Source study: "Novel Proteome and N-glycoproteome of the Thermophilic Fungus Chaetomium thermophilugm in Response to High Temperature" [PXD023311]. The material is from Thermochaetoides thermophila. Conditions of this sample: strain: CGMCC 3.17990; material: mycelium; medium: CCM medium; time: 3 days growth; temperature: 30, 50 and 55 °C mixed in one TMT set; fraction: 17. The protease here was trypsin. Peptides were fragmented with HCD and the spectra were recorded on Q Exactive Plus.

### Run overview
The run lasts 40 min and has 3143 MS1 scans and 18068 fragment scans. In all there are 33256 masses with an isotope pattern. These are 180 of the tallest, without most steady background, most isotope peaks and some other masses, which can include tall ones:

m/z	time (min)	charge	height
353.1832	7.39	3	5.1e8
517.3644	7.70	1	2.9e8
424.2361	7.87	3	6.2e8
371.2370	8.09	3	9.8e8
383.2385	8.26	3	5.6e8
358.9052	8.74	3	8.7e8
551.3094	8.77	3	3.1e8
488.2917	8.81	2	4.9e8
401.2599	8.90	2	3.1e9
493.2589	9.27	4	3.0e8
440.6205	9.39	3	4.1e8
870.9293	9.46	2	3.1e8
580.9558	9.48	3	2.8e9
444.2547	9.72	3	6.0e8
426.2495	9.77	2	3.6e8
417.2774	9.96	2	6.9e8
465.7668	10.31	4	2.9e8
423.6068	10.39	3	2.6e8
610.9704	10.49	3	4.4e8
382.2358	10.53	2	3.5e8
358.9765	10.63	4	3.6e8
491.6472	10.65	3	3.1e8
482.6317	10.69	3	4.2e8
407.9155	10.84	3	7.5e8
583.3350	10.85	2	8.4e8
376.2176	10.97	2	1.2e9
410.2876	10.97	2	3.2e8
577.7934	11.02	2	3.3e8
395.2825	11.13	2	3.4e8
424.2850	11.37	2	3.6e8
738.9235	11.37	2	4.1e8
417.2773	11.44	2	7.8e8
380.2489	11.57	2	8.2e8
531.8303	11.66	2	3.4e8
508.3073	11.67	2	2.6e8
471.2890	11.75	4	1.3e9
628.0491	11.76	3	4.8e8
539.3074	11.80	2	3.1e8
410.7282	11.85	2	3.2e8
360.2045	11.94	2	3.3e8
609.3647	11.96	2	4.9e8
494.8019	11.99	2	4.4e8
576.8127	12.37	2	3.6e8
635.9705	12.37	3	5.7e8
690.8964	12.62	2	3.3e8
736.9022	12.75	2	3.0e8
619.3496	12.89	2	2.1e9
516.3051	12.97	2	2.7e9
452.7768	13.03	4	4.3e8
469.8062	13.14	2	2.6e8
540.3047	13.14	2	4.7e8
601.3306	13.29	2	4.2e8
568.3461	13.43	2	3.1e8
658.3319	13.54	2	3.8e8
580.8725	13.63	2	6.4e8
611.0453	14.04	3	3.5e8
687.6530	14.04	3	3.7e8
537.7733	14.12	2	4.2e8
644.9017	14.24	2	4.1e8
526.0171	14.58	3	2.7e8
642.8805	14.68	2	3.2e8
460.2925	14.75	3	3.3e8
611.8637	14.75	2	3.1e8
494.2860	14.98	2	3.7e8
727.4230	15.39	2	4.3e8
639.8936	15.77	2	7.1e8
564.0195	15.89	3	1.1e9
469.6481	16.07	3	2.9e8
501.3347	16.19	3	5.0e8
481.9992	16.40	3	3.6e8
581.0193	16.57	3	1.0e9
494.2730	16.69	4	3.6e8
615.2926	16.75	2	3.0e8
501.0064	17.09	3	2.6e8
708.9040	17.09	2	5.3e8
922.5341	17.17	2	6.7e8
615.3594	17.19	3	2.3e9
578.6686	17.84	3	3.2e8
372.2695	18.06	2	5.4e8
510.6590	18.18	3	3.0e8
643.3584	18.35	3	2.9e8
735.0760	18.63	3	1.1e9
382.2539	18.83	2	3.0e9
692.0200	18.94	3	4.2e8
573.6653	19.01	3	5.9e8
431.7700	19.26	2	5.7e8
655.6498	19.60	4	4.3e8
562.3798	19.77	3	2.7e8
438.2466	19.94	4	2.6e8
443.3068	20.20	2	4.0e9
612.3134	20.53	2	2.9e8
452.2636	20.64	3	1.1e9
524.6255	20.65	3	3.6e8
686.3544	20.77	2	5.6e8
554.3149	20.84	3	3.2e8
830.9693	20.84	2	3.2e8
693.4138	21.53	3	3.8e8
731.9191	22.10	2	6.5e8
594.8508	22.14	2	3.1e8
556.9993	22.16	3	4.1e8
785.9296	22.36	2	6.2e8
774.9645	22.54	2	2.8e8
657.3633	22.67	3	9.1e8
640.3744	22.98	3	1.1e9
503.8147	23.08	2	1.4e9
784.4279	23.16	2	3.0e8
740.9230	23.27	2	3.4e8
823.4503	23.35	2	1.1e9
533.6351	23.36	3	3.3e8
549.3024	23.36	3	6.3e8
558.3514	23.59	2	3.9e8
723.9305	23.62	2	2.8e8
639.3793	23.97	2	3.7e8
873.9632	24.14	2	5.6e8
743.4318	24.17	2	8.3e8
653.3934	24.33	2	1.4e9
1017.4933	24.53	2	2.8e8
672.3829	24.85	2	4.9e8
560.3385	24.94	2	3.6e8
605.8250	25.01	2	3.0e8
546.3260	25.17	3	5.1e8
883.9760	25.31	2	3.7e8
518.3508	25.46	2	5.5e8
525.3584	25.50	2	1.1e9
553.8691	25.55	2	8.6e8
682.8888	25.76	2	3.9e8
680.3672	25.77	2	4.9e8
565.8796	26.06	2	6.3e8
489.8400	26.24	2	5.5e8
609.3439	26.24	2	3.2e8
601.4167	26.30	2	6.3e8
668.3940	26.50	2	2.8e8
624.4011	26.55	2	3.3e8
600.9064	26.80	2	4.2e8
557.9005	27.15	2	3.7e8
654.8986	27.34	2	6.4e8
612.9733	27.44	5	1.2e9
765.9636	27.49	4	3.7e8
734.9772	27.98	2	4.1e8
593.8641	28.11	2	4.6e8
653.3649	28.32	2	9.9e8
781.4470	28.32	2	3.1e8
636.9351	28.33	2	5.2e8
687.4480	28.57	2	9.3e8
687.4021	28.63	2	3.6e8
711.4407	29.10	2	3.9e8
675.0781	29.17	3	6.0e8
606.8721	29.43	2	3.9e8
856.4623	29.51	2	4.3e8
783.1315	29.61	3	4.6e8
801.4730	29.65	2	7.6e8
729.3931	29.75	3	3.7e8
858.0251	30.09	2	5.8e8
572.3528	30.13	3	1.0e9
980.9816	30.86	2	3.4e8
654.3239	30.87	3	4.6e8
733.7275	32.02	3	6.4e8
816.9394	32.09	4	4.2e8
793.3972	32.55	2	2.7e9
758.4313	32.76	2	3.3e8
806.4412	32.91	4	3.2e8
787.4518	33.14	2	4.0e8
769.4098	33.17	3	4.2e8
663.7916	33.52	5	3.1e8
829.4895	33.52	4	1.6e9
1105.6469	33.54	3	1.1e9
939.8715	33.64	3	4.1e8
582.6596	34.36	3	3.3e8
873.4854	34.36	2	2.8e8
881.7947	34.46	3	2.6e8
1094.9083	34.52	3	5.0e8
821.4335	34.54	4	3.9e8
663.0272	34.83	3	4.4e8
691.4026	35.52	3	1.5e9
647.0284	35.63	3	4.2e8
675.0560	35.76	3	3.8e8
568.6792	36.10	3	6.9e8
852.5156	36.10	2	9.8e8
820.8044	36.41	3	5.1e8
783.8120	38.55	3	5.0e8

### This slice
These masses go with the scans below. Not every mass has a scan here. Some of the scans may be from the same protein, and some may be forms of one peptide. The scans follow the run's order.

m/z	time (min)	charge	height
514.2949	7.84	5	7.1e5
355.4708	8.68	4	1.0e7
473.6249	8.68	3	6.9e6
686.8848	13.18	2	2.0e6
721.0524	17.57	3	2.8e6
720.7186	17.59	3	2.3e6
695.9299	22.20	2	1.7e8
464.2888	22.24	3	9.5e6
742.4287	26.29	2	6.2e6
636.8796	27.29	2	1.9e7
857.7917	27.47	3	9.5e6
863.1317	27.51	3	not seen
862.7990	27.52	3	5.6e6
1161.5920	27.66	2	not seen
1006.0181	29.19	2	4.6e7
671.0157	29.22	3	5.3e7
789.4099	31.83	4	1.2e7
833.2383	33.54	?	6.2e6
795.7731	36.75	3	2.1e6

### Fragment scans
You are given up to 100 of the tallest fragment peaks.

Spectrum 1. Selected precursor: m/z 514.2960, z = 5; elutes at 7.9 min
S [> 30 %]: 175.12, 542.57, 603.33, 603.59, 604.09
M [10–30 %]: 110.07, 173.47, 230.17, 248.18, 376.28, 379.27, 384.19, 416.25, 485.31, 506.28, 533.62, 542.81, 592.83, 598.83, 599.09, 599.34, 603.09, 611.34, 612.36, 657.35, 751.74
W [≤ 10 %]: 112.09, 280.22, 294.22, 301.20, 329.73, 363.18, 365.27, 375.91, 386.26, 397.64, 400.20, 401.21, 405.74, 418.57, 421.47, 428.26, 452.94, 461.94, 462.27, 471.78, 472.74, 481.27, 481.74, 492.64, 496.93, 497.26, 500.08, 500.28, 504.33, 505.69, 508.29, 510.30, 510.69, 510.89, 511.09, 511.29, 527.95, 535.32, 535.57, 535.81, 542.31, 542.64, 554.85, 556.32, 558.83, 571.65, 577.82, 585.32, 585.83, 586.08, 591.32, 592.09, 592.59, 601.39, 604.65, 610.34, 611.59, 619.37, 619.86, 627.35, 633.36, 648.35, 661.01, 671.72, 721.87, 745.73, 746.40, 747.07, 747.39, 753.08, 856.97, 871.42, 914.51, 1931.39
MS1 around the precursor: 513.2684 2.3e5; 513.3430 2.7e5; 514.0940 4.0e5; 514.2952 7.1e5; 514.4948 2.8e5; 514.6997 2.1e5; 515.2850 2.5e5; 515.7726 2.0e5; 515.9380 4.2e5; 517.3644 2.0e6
Interpreted peaks: 175.12 = y1 +R | 401.21 = y3 +PE | 428.26 = y5++ +PK[+229.1629] | 471.78 = y6++ +S | 535.81 = y7++ +Q | 592.83 = y9++ +GG | 657.35 = y10++ +E | 721.87 = y11++ +E | 533.62 = y12+++ +R | 661.01 = y16+++ | 294.22 = b1++ +[+229.1629]-K[+229.1629] | 329.73 = b2++ +A | 379.27 = b3++ +V | 485.31 = b5++ +PD | 375.91 = b6+++ +R | 461.94 = b8+++ +EE | 542.64 = b11+++ +GGQ | 856.97 = b12++ +S | 571.65 = b12+++ | 384.19 = y3-NH3 | 648.35 = y10-H2O++ | 554.85 = b6-NH3++ | 619.37 = b7-NH3++ | 510.69 = precursor-H2O^5 | 510.89 = precursor-NH3^5 | 112.09 = imm. R-NH3 | 230.17 = intact tag | 511.09 = precursor-NH3^5 iso1 | 511.29 = precursor-NH3^5 iso2
Top candidate: [+229.1629]-K[+229.1629]AVPDREEGGQSPK[+229.1629]PER
How sure: probable
Protein: Uncharacterized protein (CTHT_0044450, G0S941, Chaetomium thermophilum)

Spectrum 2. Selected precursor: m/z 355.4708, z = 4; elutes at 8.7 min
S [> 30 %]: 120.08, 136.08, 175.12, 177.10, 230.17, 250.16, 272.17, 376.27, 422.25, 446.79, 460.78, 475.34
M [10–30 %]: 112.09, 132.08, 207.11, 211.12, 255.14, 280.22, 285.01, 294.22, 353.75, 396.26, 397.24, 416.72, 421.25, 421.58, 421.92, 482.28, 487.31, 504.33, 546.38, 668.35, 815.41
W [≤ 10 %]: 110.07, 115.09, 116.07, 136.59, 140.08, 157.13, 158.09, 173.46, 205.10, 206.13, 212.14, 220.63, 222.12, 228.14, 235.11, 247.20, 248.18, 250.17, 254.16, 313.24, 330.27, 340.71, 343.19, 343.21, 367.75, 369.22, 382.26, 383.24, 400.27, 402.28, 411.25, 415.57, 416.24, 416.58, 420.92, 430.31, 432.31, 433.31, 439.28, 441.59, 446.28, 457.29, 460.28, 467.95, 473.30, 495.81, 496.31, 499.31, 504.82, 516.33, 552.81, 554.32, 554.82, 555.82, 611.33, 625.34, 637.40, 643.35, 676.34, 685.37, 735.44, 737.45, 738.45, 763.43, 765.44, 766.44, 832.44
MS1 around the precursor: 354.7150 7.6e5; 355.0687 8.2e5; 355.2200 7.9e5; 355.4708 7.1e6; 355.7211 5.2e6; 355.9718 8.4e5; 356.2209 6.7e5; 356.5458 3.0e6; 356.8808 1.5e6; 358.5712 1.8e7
Interpreted peaks: 175.12 = y1 +R | 272.17 = y2 +P | 136.59 = y2++ | 499.31 = y4 +AR | 250.16 = y4++ | 685.37 = y6 +GE | 343.19 = y6++ | 832.44 = y7 +F | 416.72 = y7++ | 294.22 = b1++ +[+229.1629]-K[+229.1629] | 367.75 = b2++ +F | 396.26 = b3++ +G | 460.78 = b4++ +E | 496.31 = b5++ +A | 383.24 = b6+++ +R | 158.09 = y1-NH3 | 254.16 = y2-H2O | 255.14 = y2-NH3 | 411.25 = y3-NH3 | 206.13 = y3-NH3++ | 482.28 = y4-NH3 | 611.33 = y5-NH3 | 668.35 = y6-NH3 | 815.41 = y7-NH3 | 112.09 = imm. R-NH3 | 120.08 = imm. F | 230.17 = intact tag
Top candidate: [+229.1629]-K[+229.1629]FGEARPR
How sure: secure
Protein: Putative GTP binding protein (CTHT_0061230, G0SF92, Chaetomium thermophilum)

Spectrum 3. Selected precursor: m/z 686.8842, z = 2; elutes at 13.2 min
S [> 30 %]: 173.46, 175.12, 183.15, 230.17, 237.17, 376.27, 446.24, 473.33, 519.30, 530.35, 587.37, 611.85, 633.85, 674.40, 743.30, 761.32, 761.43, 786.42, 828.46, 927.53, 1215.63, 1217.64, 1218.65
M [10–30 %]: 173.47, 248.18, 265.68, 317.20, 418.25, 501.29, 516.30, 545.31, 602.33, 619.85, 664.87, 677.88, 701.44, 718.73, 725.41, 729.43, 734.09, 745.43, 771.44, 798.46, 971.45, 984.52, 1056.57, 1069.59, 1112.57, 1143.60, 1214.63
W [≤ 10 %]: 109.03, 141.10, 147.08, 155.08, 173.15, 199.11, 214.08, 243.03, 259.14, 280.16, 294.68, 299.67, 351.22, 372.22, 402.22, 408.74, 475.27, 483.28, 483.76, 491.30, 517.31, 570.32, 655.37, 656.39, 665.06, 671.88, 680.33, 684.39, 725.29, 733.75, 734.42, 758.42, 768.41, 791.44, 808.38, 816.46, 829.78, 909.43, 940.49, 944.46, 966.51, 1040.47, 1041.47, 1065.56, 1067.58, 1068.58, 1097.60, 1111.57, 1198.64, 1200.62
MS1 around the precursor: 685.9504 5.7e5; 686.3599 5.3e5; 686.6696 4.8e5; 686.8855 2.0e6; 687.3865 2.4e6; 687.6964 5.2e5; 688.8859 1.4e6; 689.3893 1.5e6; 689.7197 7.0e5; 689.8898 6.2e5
Interpreted peaks: 175.12 = y1 +R | 771.44 = y7 | 828.46 = y8 +G | 927.53 = y9 +V | 1056.57 = y10 +E | 317.20 = b1 +[+229.1629]-S | 446.24 = b2 +E | 545.31 = b3 +V | 602.33 = b4 +G | 786.42 = b6 +PS | 984.52 = b8 +PT | 1097.60 = b9 +L | 1198.64 = b10 +T | 259.14 = y2-NH3 | 372.22 = y3-NH3 | 570.32 = y5-NH3 | 768.41 = b6-H2O | 966.51 = b8-H2O | 418.25 = a2 | 517.31 = a3 | 758.42 = a6 | 677.88 = precursor-H2O++ | 230.17 = intact tag
Top candidate: [+229.1629]-SEVGPSPTLTR
How sure: secure
Protein: Putative transcription factor (CTHT_0034490, G0S6D1, Chaetomium thermophilum)

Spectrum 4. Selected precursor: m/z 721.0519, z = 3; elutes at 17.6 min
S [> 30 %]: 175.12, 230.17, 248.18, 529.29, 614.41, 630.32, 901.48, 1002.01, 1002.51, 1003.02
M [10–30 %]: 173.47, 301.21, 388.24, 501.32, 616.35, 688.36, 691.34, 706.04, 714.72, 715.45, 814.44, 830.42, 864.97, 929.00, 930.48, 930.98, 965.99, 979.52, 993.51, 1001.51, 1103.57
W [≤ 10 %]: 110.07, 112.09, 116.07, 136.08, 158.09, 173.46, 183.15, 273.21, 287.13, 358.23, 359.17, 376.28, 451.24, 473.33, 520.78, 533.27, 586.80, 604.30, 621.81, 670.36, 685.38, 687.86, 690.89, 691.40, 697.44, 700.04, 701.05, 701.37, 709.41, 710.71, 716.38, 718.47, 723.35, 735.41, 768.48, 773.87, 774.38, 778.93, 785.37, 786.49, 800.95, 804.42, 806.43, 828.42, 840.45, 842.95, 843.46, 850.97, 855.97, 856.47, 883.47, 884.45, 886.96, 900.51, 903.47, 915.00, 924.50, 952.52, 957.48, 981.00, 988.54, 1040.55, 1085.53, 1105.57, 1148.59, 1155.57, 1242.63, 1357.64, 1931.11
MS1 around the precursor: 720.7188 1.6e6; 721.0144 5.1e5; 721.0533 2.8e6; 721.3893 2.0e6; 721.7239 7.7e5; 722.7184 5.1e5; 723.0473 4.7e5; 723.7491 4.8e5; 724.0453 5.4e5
Interpreted peaks: 175.12 = y1 +R | 533.27 = y4 +TQE | 604.30 = y5 +A | 691.34 = y6 +S | 804.42 = y7 +L | 901.48 = y8 +P | 451.24 = y8++ | 529.29 = y9++ +R | 586.80 = y10++ +D | 630.32 = y11++ +S | 723.35 = y13++ +AD | 773.87 = y14++ +T | 830.42 = y15++ +L | 886.96 = y16++ +I | 930.48 = y17++ +S | 301.21 = b1 +[+229.1629]-A | 388.24 = b2 +S | 501.32 = b3 +I | 614.41 = b4 +L | 715.45 = b5 +T | 786.49 = b6 +A | 988.54 = b8 +DS | 1103.57 = b9 +D | 735.41 = b12++ +RPL | 778.93 = b13++ +S | 814.44 = b14++ +A | 864.97 = b15++ +T | 929.00 = b16++ +Q | 993.51 = b17++ +E | 158.09 = y1-NH3 | 287.13 = y2-NH3 | 883.47 = y8-H2O | 884.45 = y8-NH3 | 1040.55 = y9-NH3 | 520.78 = y9-NH3++ | 1155.57 = y10-NH3 | 1357.64 = y12-NH3 | 697.44 = b5-H2O | 768.48 = b6-H2O | 670.36 = b11-NH3++ | 855.97 = b15-H2O++ | 273.21 = a1 | 473.33 = a3 | 714.72 = precursor-H2O+++ | 359.17 = internal SDR | 112.09 = imm. R-NH3 | 230.17 = intact tag | 774.38 = y14++ iso1 | 856.47 = b15-H2O++ iso1 | 930.98 = y17++ iso1
Top candidate: [+229.1629]-ASILTADSDRPLSATQER isolated at M+1
How sure: secure
Protein: Uncharacterized protein (CTHT_0062720, G0SE73, Chaetomium thermophilum)

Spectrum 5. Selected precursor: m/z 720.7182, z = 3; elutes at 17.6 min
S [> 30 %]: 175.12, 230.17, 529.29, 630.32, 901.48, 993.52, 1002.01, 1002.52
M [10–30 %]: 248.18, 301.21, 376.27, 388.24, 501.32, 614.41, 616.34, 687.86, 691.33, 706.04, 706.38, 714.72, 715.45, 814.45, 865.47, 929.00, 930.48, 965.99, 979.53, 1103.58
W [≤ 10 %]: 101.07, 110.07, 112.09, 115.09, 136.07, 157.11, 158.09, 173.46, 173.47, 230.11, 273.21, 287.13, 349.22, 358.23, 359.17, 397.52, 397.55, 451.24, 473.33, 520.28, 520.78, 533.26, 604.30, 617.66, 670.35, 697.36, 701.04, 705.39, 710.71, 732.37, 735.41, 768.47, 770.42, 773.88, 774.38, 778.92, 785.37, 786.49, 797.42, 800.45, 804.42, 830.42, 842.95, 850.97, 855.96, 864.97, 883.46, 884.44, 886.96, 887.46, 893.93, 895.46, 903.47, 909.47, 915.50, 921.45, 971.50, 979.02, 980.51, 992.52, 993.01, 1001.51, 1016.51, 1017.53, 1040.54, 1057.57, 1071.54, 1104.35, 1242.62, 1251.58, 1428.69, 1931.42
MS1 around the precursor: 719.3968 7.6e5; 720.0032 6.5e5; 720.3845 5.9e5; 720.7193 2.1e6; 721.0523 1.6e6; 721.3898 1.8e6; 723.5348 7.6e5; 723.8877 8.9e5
Interpreted peaks: 175.12 = y1 +R | 533.26 = y4 +TQE | 604.30 = y5 +A | 691.33 = y6 +S | 804.42 = y7 +L | 901.48 = y8 +P | 451.24 = y8++ | 1057.57 = y9 +R | 529.29 = y9++ | 630.32 = y11++ +SD | 773.88 = y14++ +TAD | 830.42 = y15++ +L | 886.96 = y16++ +I | 930.48 = y17++ +S | 301.21 = b1 +[+229.1629]-A | 388.24 = b2 +S | 501.32 = b3 +I | 614.41 = b4 +L | 715.45 = b5 +T | 786.49 = b6 +A | 1103.58 = b9 +DSD | 735.41 = b12++ +RPL | 778.92 = b13++ +S | 814.45 = b14++ +A | 864.97 = b15++ +T | 929.00 = b16++ +Q | 993.52 = b17++ +E | 157.11 = y1-H2O | 158.09 = y1-NH3 | 287.13 = y2-NH3 | 883.46 = y8-H2O | 884.44 = y8-NH3 | 1040.54 = y9-NH3 | 520.28 = y9-H2O++ | 520.78 = y9-NH3++ | 768.47 = b6-H2O | 670.35 = b11-NH3++ | 770.42 = b13-NH3++ | 855.96 = b15-H2O++ | 273.21 = a1 | 473.33 = a3 | 714.72 = precursor-H2O+++ | 230.11 = internal TQ | 359.17 = internal SDR | 101.07 = imm. Q | 112.09 = imm. R-NH3 | 230.17 = intact tag | 774.38 = y14++ iso1 | 865.47 = b15++ iso1 | 887.46 = y16++ iso1
Top candidate: [+229.1629]-ASILTADSDRPLSATQER
How sure: secure
Protein: Uncharacterized protein (CTHT_0062720, G0SE73, Chaetomium thermophilum)

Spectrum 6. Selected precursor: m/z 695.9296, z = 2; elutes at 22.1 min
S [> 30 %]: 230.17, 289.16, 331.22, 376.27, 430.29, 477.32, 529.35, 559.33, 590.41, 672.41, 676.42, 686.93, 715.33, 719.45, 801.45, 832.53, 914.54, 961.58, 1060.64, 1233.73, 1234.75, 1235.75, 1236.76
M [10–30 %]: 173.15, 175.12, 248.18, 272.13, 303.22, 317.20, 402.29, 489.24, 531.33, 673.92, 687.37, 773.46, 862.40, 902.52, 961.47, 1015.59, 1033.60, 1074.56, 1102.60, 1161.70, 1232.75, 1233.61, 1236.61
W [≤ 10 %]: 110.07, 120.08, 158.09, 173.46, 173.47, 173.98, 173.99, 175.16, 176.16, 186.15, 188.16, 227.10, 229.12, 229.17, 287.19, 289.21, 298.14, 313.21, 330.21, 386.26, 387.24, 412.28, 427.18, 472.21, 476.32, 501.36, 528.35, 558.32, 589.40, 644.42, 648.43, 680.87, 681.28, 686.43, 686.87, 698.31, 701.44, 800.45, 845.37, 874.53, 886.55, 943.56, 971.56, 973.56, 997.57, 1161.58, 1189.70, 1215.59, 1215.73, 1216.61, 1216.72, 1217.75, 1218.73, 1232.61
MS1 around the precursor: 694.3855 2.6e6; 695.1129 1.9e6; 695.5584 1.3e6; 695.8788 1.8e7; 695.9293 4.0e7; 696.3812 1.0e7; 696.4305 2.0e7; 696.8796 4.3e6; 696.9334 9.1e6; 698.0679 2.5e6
Interpreted peaks: 376.27 = y1 +K[+229.1629] | 477.32 = y2 +T | 590.41 = y3 +I | 719.45 = y4 +E | 832.53 = y5 +I | 961.58 = y6 +E | 1060.64 = y7 +V | 331.22 = b1 +[+229.1629]-T | 430.29 = b2 +V | 559.33 = b3 +E | 672.41 = b4 +I | 801.45 = b5 +E | 914.54 = b6 +I | 1015.59 = b7 +T | 701.44 = y4-H2O | 943.56 = y6-H2O | 412.28 = b2-H2O | 997.57 = b7-H2O | 303.22 = a1 | 402.29 = a2 | 531.33 = a3 | 644.42 = a4 | 773.46 = a5 | 886.55 = a6 | 686.93 = precursor-H2O++ | 229.12 = internal VE | 230.17 = intact tag
Top candidate: [+229.1629]-TVEIEITK[+229.1629]
How sure: secure
Protein: Putative GTP binding protein (CTHT_0061230, G0SF92, Chaetomium thermophilum)
Further peaks fit a co-eluting peptide: [+229.1629]-SLVFPEAENR, 2+, precursor 695.88. Ions: 175.12 = y1 | 289.16 = y2 | 489.24 = y4 | 529.35 = b3 | 676.42 = b4 | 715.33 = y6 | 862.40 = y7 | 902.52 = b6 | 961.47 = y8 | 973.56 = b7 | 1074.56 = y9 | 1102.60 = b8

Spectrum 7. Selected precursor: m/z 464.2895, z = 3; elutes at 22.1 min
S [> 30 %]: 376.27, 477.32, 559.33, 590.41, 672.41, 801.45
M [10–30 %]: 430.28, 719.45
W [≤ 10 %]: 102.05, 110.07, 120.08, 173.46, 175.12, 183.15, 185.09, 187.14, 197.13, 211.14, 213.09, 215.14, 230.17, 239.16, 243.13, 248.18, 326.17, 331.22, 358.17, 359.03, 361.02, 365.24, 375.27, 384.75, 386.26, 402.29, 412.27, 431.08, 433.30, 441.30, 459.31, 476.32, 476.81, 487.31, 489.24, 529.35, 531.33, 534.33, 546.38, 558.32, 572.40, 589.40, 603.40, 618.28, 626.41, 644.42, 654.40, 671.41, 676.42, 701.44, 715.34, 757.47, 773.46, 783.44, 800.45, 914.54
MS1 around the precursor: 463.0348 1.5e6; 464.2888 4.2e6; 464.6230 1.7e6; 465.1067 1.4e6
The same neutral mass as scan 6, in a different charge state and at about the same time. The peaks in common include that scan's b3, b4, b5, b6, y1, y2, y3 and y4.
Interpreted peaks: 376.27 = y1 +K[+229.1629] | 477.32 = y2 +T | 239.16 = y2++ | 590.41 = y3 +I | 719.45 = y4 +E | 331.22 = b1 +[+229.1629]-T | 430.28 = b2 +V | 559.33 = b3 +E | 672.41 = b4 +I | 801.45 = b5 +E | 914.54 = b6 +I | 459.31 = y2-H2O | 572.40 = y3-H2O | 701.44 = y4-H2O | 412.27 = b2-H2O | 654.40 = b4-H2O | 783.44 = b5-H2O | 402.29 = a2 | 531.33 = a3 | 644.42 = a4 | 773.46 = a5 | 187.14 = internal IT-CO | 197.13 = internal IT-H2O | 215.14 = internal IT | 243.13 = internal EI | 102.05 = imm. E | 230.17 = intact tag
Top candidate: [+229.1629]-TVEIEITK[+229.1629]
How sure: secure
Protein: Putative GTP binding protein (CTHT_0061230, G0SF92, Chaetomium thermophilum)
Further peaks fit a co-eluting peptide: [+229.1629]-SLVFPEAENR, 3+, precursor 464.25. Ions: 175.12 = y1 | 489.24 = y4 | 529.35 = b3 | 618.28 = y5 | 676.42 = b4 | 715.34 = y6

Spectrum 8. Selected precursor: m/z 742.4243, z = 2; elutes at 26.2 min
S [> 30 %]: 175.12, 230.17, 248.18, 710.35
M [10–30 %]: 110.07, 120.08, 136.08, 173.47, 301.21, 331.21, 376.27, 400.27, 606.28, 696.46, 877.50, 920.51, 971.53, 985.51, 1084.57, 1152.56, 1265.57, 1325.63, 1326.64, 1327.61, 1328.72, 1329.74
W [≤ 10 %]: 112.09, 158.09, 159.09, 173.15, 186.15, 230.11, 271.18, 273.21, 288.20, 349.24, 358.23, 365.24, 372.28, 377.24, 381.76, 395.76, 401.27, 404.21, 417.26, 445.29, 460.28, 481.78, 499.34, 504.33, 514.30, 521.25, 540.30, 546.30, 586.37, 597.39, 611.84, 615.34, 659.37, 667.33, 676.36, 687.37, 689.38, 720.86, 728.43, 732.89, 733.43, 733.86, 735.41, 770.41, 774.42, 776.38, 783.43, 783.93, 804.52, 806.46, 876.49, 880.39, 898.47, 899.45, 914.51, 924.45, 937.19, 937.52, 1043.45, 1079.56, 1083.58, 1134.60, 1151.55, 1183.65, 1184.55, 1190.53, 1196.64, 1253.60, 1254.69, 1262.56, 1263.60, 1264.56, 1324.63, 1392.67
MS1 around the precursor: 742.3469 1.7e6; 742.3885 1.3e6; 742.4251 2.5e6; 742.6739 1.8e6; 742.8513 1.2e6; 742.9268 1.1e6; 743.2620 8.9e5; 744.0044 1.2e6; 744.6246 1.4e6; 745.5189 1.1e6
Interpreted peaks: 175.12 = y1 +R | 288.20 = y2 +L | 735.41 = y6 | 898.47 = y7 +Y | 985.51 = y8 +S | 1084.57 = y9 +V | 1183.65 = y10 +V | 301.21 = b1 +[+229.1629]-A | 400.27 = b2 +V | 499.34 = b3 +V | 586.37 = b4 +S | 806.46 = b6 +YG | 920.51 = b7 +N | 1196.64 = b9 +YL | 158.09 = y1-NH3 | 271.18 = y2-NH3 | 273.21 = a1 | 372.28 = a2 | 112.09 = imm. R-NH3 | 136.08 = imm. Y | 230.17 = intact tag
Top candidate: [+229.1629]-AVVSYGNYLLR
How sure: secure
Protein: Mitochondrial K+-H+ exchange-related-domain-containing protein (CTHT_0039170, G0S3X0, Chaetomium thermophilum)

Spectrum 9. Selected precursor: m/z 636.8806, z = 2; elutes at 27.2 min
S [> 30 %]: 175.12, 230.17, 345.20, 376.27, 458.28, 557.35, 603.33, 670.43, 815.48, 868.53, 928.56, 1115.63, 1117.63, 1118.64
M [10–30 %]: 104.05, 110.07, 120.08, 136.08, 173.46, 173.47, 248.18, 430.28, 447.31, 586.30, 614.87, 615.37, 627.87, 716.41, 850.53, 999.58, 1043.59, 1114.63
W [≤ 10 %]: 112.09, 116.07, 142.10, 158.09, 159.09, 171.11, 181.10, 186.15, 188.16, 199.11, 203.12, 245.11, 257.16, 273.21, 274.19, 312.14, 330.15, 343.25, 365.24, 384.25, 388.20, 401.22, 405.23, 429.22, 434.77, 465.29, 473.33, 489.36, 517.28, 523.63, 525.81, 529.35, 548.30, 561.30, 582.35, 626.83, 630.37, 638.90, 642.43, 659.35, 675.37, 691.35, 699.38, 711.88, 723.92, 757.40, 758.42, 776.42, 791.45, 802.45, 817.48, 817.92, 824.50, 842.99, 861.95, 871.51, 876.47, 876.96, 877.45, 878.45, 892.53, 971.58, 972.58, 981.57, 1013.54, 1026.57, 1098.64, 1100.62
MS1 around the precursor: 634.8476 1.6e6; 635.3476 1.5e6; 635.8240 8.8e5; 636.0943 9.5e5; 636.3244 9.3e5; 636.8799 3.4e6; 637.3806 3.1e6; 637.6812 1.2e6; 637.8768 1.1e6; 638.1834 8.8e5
Interpreted peaks: 175.12 = y1 +R | 274.19 = y2 +V | 405.23 = y3 +M | 603.33 = y5 +PT | 716.41 = y6 +L | 815.48 = y7 +V | 928.56 = y8 +L | 345.20 = b1 +[+229.1629]-D | 458.28 = b2 +L | 557.35 = b3 +V | 670.43 = b4 +L | 868.53 = b6 +PT | 999.58 = b7 +M | 1098.64 = b8 +V | 158.09 = y1-NH3 | 257.16 = y2-NH3 | 388.20 = y3-NH3 | 586.30 = y5-NH3 | 699.38 = y6-NH3 | 850.53 = b6-H2O | 981.57 = b7-H2O | 430.28 = a2 | 529.35 = a3 | 642.43 = a4 | 971.58 = a7 | 627.87 = precursor-H2O++ | 171.11 = internal PT-CO | 181.10 = internal PT-H2O | 199.11 = internal PT | 312.14 = internal PTM-H2O | 330.15 = internal PTM | 429.22 = internal PTMV | 104.05 = imm. M | 112.09 = imm. R-NH3 | 230.17 = intact tag | 972.58 = a7 iso1
Top candidate: [+229.1629]-DLVLPTMVR
How sure: secure
Protein: Uncharacterized protein (CTHT_0038120, G0S8A4, Chaetomium thermophilum)

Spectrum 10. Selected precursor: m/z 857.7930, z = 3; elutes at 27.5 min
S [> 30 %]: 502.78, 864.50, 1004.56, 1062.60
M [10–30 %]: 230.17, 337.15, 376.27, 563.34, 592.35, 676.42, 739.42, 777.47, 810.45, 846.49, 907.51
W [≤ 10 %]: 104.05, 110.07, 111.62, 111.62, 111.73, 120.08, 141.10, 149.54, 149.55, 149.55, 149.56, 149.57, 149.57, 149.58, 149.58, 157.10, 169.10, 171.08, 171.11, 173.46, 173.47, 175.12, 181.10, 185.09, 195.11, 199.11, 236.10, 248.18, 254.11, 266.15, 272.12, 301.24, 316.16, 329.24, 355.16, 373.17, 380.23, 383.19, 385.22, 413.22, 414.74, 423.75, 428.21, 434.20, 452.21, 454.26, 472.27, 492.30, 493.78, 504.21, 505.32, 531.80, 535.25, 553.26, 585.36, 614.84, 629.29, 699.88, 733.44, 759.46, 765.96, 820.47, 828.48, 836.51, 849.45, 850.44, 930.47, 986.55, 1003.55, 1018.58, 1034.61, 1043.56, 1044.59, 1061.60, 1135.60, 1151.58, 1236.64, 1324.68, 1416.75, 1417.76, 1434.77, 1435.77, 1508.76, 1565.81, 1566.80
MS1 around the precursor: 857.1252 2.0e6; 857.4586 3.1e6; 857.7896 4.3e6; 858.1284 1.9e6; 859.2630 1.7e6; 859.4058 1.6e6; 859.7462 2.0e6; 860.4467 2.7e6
Interpreted peaks: 376.27 = y1 +K[+229.1629] | 505.32 = y2 +E | 592.35 = y3 +S | 739.42 = y4 +F | 810.45 = y5 +A | 907.51 = y6 +P | 454.26 = y6++ | 1004.56 = y7 +P | 502.78 = y7++ | 1135.60 = y8 +M | 1236.64 = y9 +T | 329.24 = b1 +[+229.1629]-V | 492.30 = b2 +Y | 563.34 = b3 +A | 676.42 = b4 +L | 777.47 = b5 +T | 864.50 = b6 +S | 1062.60 = b8 +PT | 1434.77 = b12 | 1565.81 = b13 +M | 986.55 = y7-H2O | 493.78 = y7-H2O++ | 759.46 = b5-H2O | 846.49 = b6-H2O | 1044.59 = b8-H2O | 1416.75 = b12-H2O | 301.24 = a1 | 836.51 = a6 | 1034.61 = a8 | 141.10 = internal PA-CO | 157.10 = internal SP-CO | 169.10 = internal PA | 171.11 = internal PT-CO | 181.10 = internal PT-H2O | 185.09 = internal SP | 195.11 = internal PP | 199.11 = internal PT | 254.11 = internal PSS-H2O | 266.15 = internal PPA | 272.12 = internal PSS | 316.16 = internal PAF | 373.17 = internal TPSS | 383.19 = internal SPTP | 413.22 = internal PPAF | 504.21 = internal PSSTM | 629.29 = internal PPAFSE | 104.05 = imm. M | 120.08 = imm. F | 230.17 = intact tag | 1417.76 = b12-H2O iso1 | 1435.77 = b12 iso1 | 1566.80 = b13 iso1
Top candidate: [+229.1629]-VYALTSPTPSSTMPPAFSEK[+229.1629] isolated at M+2
How sure: secure
Protein: Inosine/uridine-preferring nucleoside hydrolase domain-containing protein (CTHT_0060110, G0SEY2, Chaetomium thermophilum)

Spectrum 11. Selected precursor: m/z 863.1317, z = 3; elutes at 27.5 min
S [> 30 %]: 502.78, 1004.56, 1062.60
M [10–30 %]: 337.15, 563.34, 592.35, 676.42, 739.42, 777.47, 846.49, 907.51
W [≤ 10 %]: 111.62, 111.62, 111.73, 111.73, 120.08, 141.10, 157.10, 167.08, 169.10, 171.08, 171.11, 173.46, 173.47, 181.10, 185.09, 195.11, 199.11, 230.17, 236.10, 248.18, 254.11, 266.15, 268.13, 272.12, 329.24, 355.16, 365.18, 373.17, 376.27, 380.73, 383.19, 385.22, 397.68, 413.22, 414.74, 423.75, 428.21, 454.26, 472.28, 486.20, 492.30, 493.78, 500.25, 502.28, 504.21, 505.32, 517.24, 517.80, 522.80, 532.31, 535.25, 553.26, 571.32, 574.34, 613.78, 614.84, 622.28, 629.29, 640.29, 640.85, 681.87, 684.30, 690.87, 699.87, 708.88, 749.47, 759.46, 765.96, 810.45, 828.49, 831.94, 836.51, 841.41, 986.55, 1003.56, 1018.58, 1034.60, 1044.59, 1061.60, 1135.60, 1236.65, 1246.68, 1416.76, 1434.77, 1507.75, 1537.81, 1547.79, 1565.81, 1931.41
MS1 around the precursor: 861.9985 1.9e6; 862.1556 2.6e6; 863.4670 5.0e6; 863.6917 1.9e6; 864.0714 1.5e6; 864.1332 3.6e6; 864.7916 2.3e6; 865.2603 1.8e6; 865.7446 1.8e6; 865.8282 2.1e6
Interpreted peaks: 376.27 = y1 +K[+229.1629] | 505.32 = y2 +E | 592.35 = y3 +S | 739.42 = y4 +F | 810.45 = y5 +A | 907.51 = y6 +P | 454.26 = y6++ | 1004.56 = y7 +P | 502.78 = y7++ | 329.24 = b1 +[+229.1629]-V | 492.30 = b2 +Y | 563.34 = b3 +A | 676.42 = b4 +L | 777.47 = b5 +T | 1062.60 = b8 +SPT | 1246.68 = b10 +PS | 1434.77 = b12 +ST | 574.34 = y3-H2O | 986.55 = y7-H2O | 493.78 = y7-H2O++ | 759.46 = b5-H2O | 846.49 = b6-H2O | 1044.59 = b8-H2O | 1416.76 = b12-H2O | 749.47 = a5 | 1034.60 = a8 | 141.10 = internal PA-CO | 157.10 = internal SP-CO | 167.08 = internal SP-H2O | 169.10 = internal PA | 171.11 = internal PT-CO | 181.10 = internal PT-H2O | 185.09 = internal SP | 195.11 = internal PP | 199.11 = internal PT | 254.11 = internal PSS-H2O | 266.15 = internal PPA | 272.12 = internal PSS | 373.17 = internal TPSS | 383.19 = internal SPTP | 413.22 = internal PPAF | 500.25 = internal PPAFS | 629.29 = internal PPAFSE | 120.08 = imm. F | 230.17 = intact tag
Top candidate: [+229.1629]-VYALTSPTPSSTM[+15.9949]PPAFSEK[+229.1629] isolated at M+2
How sure: probable
Protein: Inosine/uridine-preferring nucleoside hydrolase domain-containing protein (CTHT_0060110, G0SEY2, Chaetomium thermophilum)

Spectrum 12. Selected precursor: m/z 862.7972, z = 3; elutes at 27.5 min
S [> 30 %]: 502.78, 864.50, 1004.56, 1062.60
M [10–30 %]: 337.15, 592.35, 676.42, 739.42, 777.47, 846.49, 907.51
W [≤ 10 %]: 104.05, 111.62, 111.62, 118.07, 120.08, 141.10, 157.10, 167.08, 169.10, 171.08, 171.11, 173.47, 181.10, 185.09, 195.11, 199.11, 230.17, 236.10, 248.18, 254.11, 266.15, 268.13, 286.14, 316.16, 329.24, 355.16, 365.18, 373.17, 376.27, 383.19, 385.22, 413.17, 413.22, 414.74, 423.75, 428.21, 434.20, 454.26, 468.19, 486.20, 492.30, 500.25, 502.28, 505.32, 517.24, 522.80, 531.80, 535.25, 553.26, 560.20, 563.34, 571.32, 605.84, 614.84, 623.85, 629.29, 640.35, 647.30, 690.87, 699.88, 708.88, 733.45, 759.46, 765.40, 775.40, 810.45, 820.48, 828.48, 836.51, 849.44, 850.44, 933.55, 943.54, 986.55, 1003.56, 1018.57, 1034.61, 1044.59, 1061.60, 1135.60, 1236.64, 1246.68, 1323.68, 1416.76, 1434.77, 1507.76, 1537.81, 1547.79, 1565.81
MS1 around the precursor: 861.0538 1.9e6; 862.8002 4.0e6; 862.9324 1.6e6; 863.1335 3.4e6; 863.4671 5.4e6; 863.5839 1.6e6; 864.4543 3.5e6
Interpreted peaks: 376.27 = y1 +K[+229.1629] | 505.32 = y2 +E | 592.35 = y3 +S | 739.42 = y4 +F | 810.45 = y5 +A | 907.51 = y6 +P | 454.26 = y6++ | 1004.56 = y7 +P | 502.78 = y7++ | 329.24 = b1 +[+229.1629]-V | 492.30 = b2 +Y | 563.34 = b3 +A | 676.42 = b4 +L | 777.47 = b5 +T | 864.50 = b6 +S | 1062.60 = b8 +PT | 1246.68 = b10 +PS | 1434.77 = b12 +ST | 986.55 = y7-H2O | 759.46 = b5-H2O | 846.49 = b6-H2O | 943.54 = b7-H2O | 1044.59 = b8-H2O | 1416.76 = b12-H2O | 836.51 = a6 | 1034.61 = a8 | 141.10 = internal PA-CO | 157.10 = internal SP-CO | 167.08 = internal SP-H2O | 169.10 = internal PA | 171.11 = internal PT-CO | 181.10 = internal PT-H2O | 185.09 = internal SP | 195.11 = internal PP | 199.11 = internal PT | 266.15 = internal PPA | 268.13 = internal TSP-H2O | 286.14 = internal TSP | 316.16 = internal PAF | 373.17 = internal TPSS | 383.19 = internal SPTP | 413.22 = internal PPAF | 500.25 = internal PPAFS | 629.29 = internal PPAFSE | 104.05 = imm. M | 120.08 = imm. F | 230.17 = intact tag
Top candidate: [+229.1629]-VYALTSPTPSSTM[+15.9949]PPAFSEK[+229.1629] isolated at M+1
How sure: probable
Protein: Inosine/uridine-preferring nucleoside hydrolase domain-containing protein (CTHT_0060110, G0SEY2, Chaetomium thermophilum)

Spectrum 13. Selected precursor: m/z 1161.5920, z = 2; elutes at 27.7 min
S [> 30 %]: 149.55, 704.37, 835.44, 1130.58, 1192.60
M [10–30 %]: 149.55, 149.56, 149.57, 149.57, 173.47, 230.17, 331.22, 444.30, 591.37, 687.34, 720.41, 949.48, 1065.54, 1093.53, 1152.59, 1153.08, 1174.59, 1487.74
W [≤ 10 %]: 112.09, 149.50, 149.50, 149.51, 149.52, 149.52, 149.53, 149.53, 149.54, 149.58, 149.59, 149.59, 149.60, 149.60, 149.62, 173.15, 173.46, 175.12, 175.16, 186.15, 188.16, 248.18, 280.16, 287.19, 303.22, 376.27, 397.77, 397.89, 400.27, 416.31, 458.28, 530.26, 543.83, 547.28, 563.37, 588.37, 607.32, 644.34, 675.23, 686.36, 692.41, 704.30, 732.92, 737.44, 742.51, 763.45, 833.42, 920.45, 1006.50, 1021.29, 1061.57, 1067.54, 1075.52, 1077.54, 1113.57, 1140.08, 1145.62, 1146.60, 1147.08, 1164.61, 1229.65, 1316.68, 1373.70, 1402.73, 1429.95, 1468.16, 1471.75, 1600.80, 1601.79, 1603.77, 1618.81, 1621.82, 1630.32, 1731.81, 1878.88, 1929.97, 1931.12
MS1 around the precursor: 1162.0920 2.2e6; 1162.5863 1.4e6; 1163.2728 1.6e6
Interpreted peaks: 175.12 = y1 +R | 607.32 = y5 | 704.37 = y6 +P | 833.42 = y7 +E | 920.45 = y8 +S | 1130.58 = y10 +PI | 1229.65 = y11 +V | 1316.68 = y12 +S | 1373.70 = y13 +G | 1487.74 = y14 +N | 1731.81 = y16 +ED | 1878.88 = y17 +F | 331.22 = b1 +[+229.1629]-T | 444.30 = b2 +L | 591.37 = b3 +F | 720.41 = b4 +E | 835.44 = b5 +D | 949.48 = b6 +N | 1006.50 = b7 +G | 1093.53 = b8 +S | 1192.60 = b9 +V | 1402.73 = b11 +PI | 1618.81 = b13 +SE | 686.36 = y6-H2O | 1075.52 = b8-H2O | 1174.59 = b9-H2O | 1471.75 = b12-H2O | 1600.80 = b13-H2O | 1601.79 = b13-NH3 | 303.22 = a1 | 416.31 = a2 | 563.37 = a3 | 692.41 = a4 | 1065.54 = a8 | 1164.61 = a9 | 1152.59 = precursor-H2O++ | 1153.08 = precursor-NH3++ | 530.26 = internal PPTFS | 112.09 = imm. R-NH3 | 230.17 = intact tag
Top candidate: [+229.1629]-TLFEDNGSVPISEPPTFSR
How sure: secure
Protein: Inosine/uridine-preferring nucleoside hydrolase domain-containing protein (CTHT_0060110, G0SEY2, Chaetomium thermophilum)

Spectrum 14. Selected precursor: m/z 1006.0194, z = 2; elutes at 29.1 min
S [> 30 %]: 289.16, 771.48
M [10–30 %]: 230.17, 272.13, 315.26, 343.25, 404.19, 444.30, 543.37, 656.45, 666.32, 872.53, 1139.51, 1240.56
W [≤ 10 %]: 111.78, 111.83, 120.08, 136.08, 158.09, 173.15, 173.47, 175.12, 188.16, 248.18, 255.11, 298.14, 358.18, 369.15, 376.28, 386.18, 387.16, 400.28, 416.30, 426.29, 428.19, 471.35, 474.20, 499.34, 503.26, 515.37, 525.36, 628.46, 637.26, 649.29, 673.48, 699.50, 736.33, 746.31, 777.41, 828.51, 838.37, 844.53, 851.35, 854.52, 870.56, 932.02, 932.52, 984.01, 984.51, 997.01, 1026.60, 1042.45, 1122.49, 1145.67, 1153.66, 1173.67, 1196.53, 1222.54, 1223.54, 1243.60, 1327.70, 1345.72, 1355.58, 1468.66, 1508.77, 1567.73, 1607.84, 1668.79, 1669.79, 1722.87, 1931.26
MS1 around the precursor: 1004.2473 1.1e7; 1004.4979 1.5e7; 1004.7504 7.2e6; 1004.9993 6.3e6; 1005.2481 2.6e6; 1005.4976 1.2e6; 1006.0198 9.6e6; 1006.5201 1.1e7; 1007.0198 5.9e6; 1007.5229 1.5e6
Interpreted peaks: 175.12 = y1 +R | 289.16 = y2 +N | 404.19 = y3 +N[+0.9840] | 503.26 = y4 +V | 666.32 = y5 +Y | 838.37 = y7 +GD | 1042.45 = y9 +GF | 1139.51 = y10 +P | 1240.56 = y11 +T | 1355.58 = y12 +D | 1468.66 = y13 +I | 1567.73 = y14 +V | 1668.79 = y15 +T | 343.25 = b1 +[+229.1629]-L | 444.30 = b2 +T | 543.37 = b3 +V | 656.45 = b4 +I | 771.48 = b5 +D | 872.53 = b6 +T | 1026.60 = b8 +PG | 1173.67 = b9 +F | 1345.72 = b11 +GD | 1508.77 = b12 +Y | 1607.84 = b13 +V | 1722.87 = b14 +N[+0.9840] | 158.09 = y1-NH3 | 272.13 = y2-NH3 | 386.18 = y3-H2O | 387.16 = y3-NH3 | 649.29 = y5-NH3 | 1122.49 = y10-NH3 | 1222.54 = y11-H2O | 1223.54 = y11-NH3 | 426.29 = b2-H2O | 525.36 = b3-H2O | 854.52 = b6-H2O | 1327.70 = b11-H2O | 315.26 = a1 | 416.30 = a2 | 515.37 = a3 | 628.46 = a4 | 844.53 = a6 | 1145.67 = a9 | 997.01 = precursor-H2O++ | 474.20 = internal PGFGD | 637.26 = internal PGFGDY | 120.08 = imm. F | 136.08 = imm. Y | 230.17 = intact tag | 1669.79 = y15 iso1
Top candidate: [+229.1629]-LTVIDTPGFGDYVN[+0.9840]NR
How sure: secure
Protein: Putative GTP binding protein (CTHT_0061230, G0SF92, Chaetomium thermophilum)

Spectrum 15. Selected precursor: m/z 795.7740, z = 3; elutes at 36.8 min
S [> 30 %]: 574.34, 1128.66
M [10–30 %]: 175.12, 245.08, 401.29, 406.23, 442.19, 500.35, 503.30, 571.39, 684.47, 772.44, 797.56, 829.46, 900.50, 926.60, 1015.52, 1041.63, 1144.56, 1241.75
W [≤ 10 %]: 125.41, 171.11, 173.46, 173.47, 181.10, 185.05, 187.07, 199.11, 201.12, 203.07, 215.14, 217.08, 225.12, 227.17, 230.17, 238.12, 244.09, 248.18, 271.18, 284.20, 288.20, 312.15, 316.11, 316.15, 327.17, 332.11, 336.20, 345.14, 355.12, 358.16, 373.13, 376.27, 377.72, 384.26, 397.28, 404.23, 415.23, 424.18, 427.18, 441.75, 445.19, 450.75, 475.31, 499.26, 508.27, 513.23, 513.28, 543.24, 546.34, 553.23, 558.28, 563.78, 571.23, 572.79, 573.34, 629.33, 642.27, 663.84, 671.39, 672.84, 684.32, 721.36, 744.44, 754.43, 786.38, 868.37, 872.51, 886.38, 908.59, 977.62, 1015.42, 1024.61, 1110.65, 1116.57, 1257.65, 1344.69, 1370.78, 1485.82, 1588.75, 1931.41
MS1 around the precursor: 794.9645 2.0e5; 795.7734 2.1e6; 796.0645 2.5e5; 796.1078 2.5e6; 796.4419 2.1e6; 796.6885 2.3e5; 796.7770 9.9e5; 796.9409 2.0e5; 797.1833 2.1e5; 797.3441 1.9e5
Interpreted peaks: 175.12 = y1 +R | 288.20 = y2 +I | 401.29 = y3 +L | 500.35 = y4 +V | 571.39 = y5 +A | 684.47 = y6 +L | 797.56 = y7 +L | 926.60 = y8 +E | 1041.63 = y9 +D | 1128.66 = y10 +S | 1241.75 = y11 +L | 1370.78 = y12 +E | 1485.82 = y13 +D | 404.23 = b2 +[+229.1629]-SS | 503.30 = b3 +V | 574.34 = b4 +A | 671.39 = b5 +P | 772.44 = b6 +T | 829.46 = b7 +G | 900.50 = b8 +A | 1015.52 = b9 +D | 1144.56 = b10 +E | 1257.65 = b11 +L | 1344.69 = b12 +S | 1588.75 = b14 +DE | 271.18 = y2-NH3 | 384.26 = y3-NH3 | 908.59 = y8-H2O | 1024.61 = y9-NH3 | 1110.65 = y10-H2O | 754.43 = b6-H2O | 475.31 = a3 | 546.34 = a4 | 744.44 = a6 | 872.51 = a8 | 1116.57 = a10 | 171.11 = internal VA | 181.10 = internal PT-H2O | 185.05 = internal SD-H2O | 187.07 = internal AD | 199.11 = internal PT | 201.12 = internal LS | 203.07 = internal SD | 217.08 = internal DE-CO | 227.17 = internal LL | 244.09 = internal GAD | 245.08 = internal DE | 284.20 = internal LAV | 316.11 = internal ADE | 316.15 = internal LSD | 327.17 = internal APTG | 332.11 = internal SDE | 345.14 = internal TGAD | 358.16 = internal DEL | 373.13 = internal GADE | 397.28 = internal LLAV | 442.19 = internal PTGAD | 445.19 = internal DELS | 571.23 = internal PTGADE | 230.17 = intact tag
Top candidate: [+229.1629]-SSVAPTGADELSDELLAVLIR
How sure: secure
Protein: Uncharacterized protein (CTHT_0020240, G0S3A0, Chaetomium thermophilum)

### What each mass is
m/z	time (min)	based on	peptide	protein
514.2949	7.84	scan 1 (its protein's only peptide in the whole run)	[+229.1629]-K[+229.1629]AVPDREEGGQSPK[+229.1629]PER	Uncharacterized protein (G0S941) (rests on one peptide)
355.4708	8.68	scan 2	[+229.1629]-K[+229.1629]FGEARPR	Putative GTP binding protein (G0SF92)
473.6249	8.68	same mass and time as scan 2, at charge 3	[+229.1629]-K[+229.1629]FGEARPR	Putative GTP binding protein (G0SF92)
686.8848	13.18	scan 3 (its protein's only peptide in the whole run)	[+229.1629]-SEVGPSPTLTR	Putative transcription factor (G0S6D1) (rests on one peptide)
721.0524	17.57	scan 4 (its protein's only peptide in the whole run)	[+229.1629]-ASILTADSDRPLSATQER isolated at M+1	Uncharacterized protein (G0SE73) (rests on one peptide)
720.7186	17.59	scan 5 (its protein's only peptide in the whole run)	[+229.1629]-ASILTADSDRPLSATQER	Uncharacterized protein (G0SE73) (rests on one peptide)
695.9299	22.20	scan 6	[+229.1629]-TVEIEITK[+229.1629]	Putative GTP binding protein (G0SF92)
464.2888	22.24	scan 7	[+229.1629]-TVEIEITK[+229.1629]	Putative GTP binding protein (G0SF92)
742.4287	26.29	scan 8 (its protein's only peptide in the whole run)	[+229.1629]-AVVSYGNYLLR	Mitochondrial K+-H+ exchange-related-domain-containing protein (G0S3X0) (rests on one peptide)
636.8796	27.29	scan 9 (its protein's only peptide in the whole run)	[+229.1629]-DLVLPTMVR	Uncharacterized protein (G0S8A4) (rests on one peptide)
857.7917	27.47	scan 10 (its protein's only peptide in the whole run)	[+229.1629]-VYALTSPTPSSTMPPAFSEK[+229.1629] isolated at M+2	Inosine/uridine-preferring nucleoside hydrolase domain-containing protein (G0SEY2) (rests on one peptide)
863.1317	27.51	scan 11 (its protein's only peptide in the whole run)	[+229.1629]-VYALTSPTPSSTM[+15.9949]PPAFSEK[+229.1629] isolated at M+2	Inosine/uridine-preferring nucleoside hydrolase domain-containing protein (G0SEY2) (rests on one peptide)
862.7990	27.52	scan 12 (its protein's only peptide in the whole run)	[+229.1629]-VYALTSPTPSSTM[+15.9949]PPAFSEK[+229.1629] isolated at M+1	Inosine/uridine-preferring nucleoside hydrolase domain-containing protein (G0SEY2) (rests on one peptide)
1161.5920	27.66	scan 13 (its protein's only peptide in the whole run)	[+229.1629]-TLFEDNGSVPISEPPTFSR	Inosine/uridine-preferring nucleoside hydrolase domain-containing protein (G0SEY2) (rests on one peptide)
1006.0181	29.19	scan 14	[+229.1629]-LTVIDTPGFGDYVN[+0.9840]NR	Putative GTP binding protein (G0SF92)
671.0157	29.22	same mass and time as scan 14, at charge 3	[+229.1629]-LTVIDTPGFGDYVN[+0.9840]NR	Putative GTP binding protein (G0SF92)
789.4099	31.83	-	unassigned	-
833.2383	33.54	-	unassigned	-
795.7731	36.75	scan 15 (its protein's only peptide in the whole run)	[+229.1629]-SSVAPTGADELSDELLAVLIR	Uncharacterized protein (G0S3A0) (rests on one peptide)

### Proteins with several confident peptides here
- Scans 2, 6, 7 and 14: 3 peptides of Putative GTP binding protein (CTHT_0061230, G0SF92, Chaetomium thermophilum). These scans cover residues 73-80, 92-107 and 303-310 of its 385 residues.
- Scans 10, 11, 12 and 13: 2 peptides of Inosine/uridine-preferring nucleoside hydrolase domain-containing protein (CTHT_0060110, G0SEY2, Chaetomium thermophilum). These scans cover residues 127-145 and 229-248 of its 434 residues.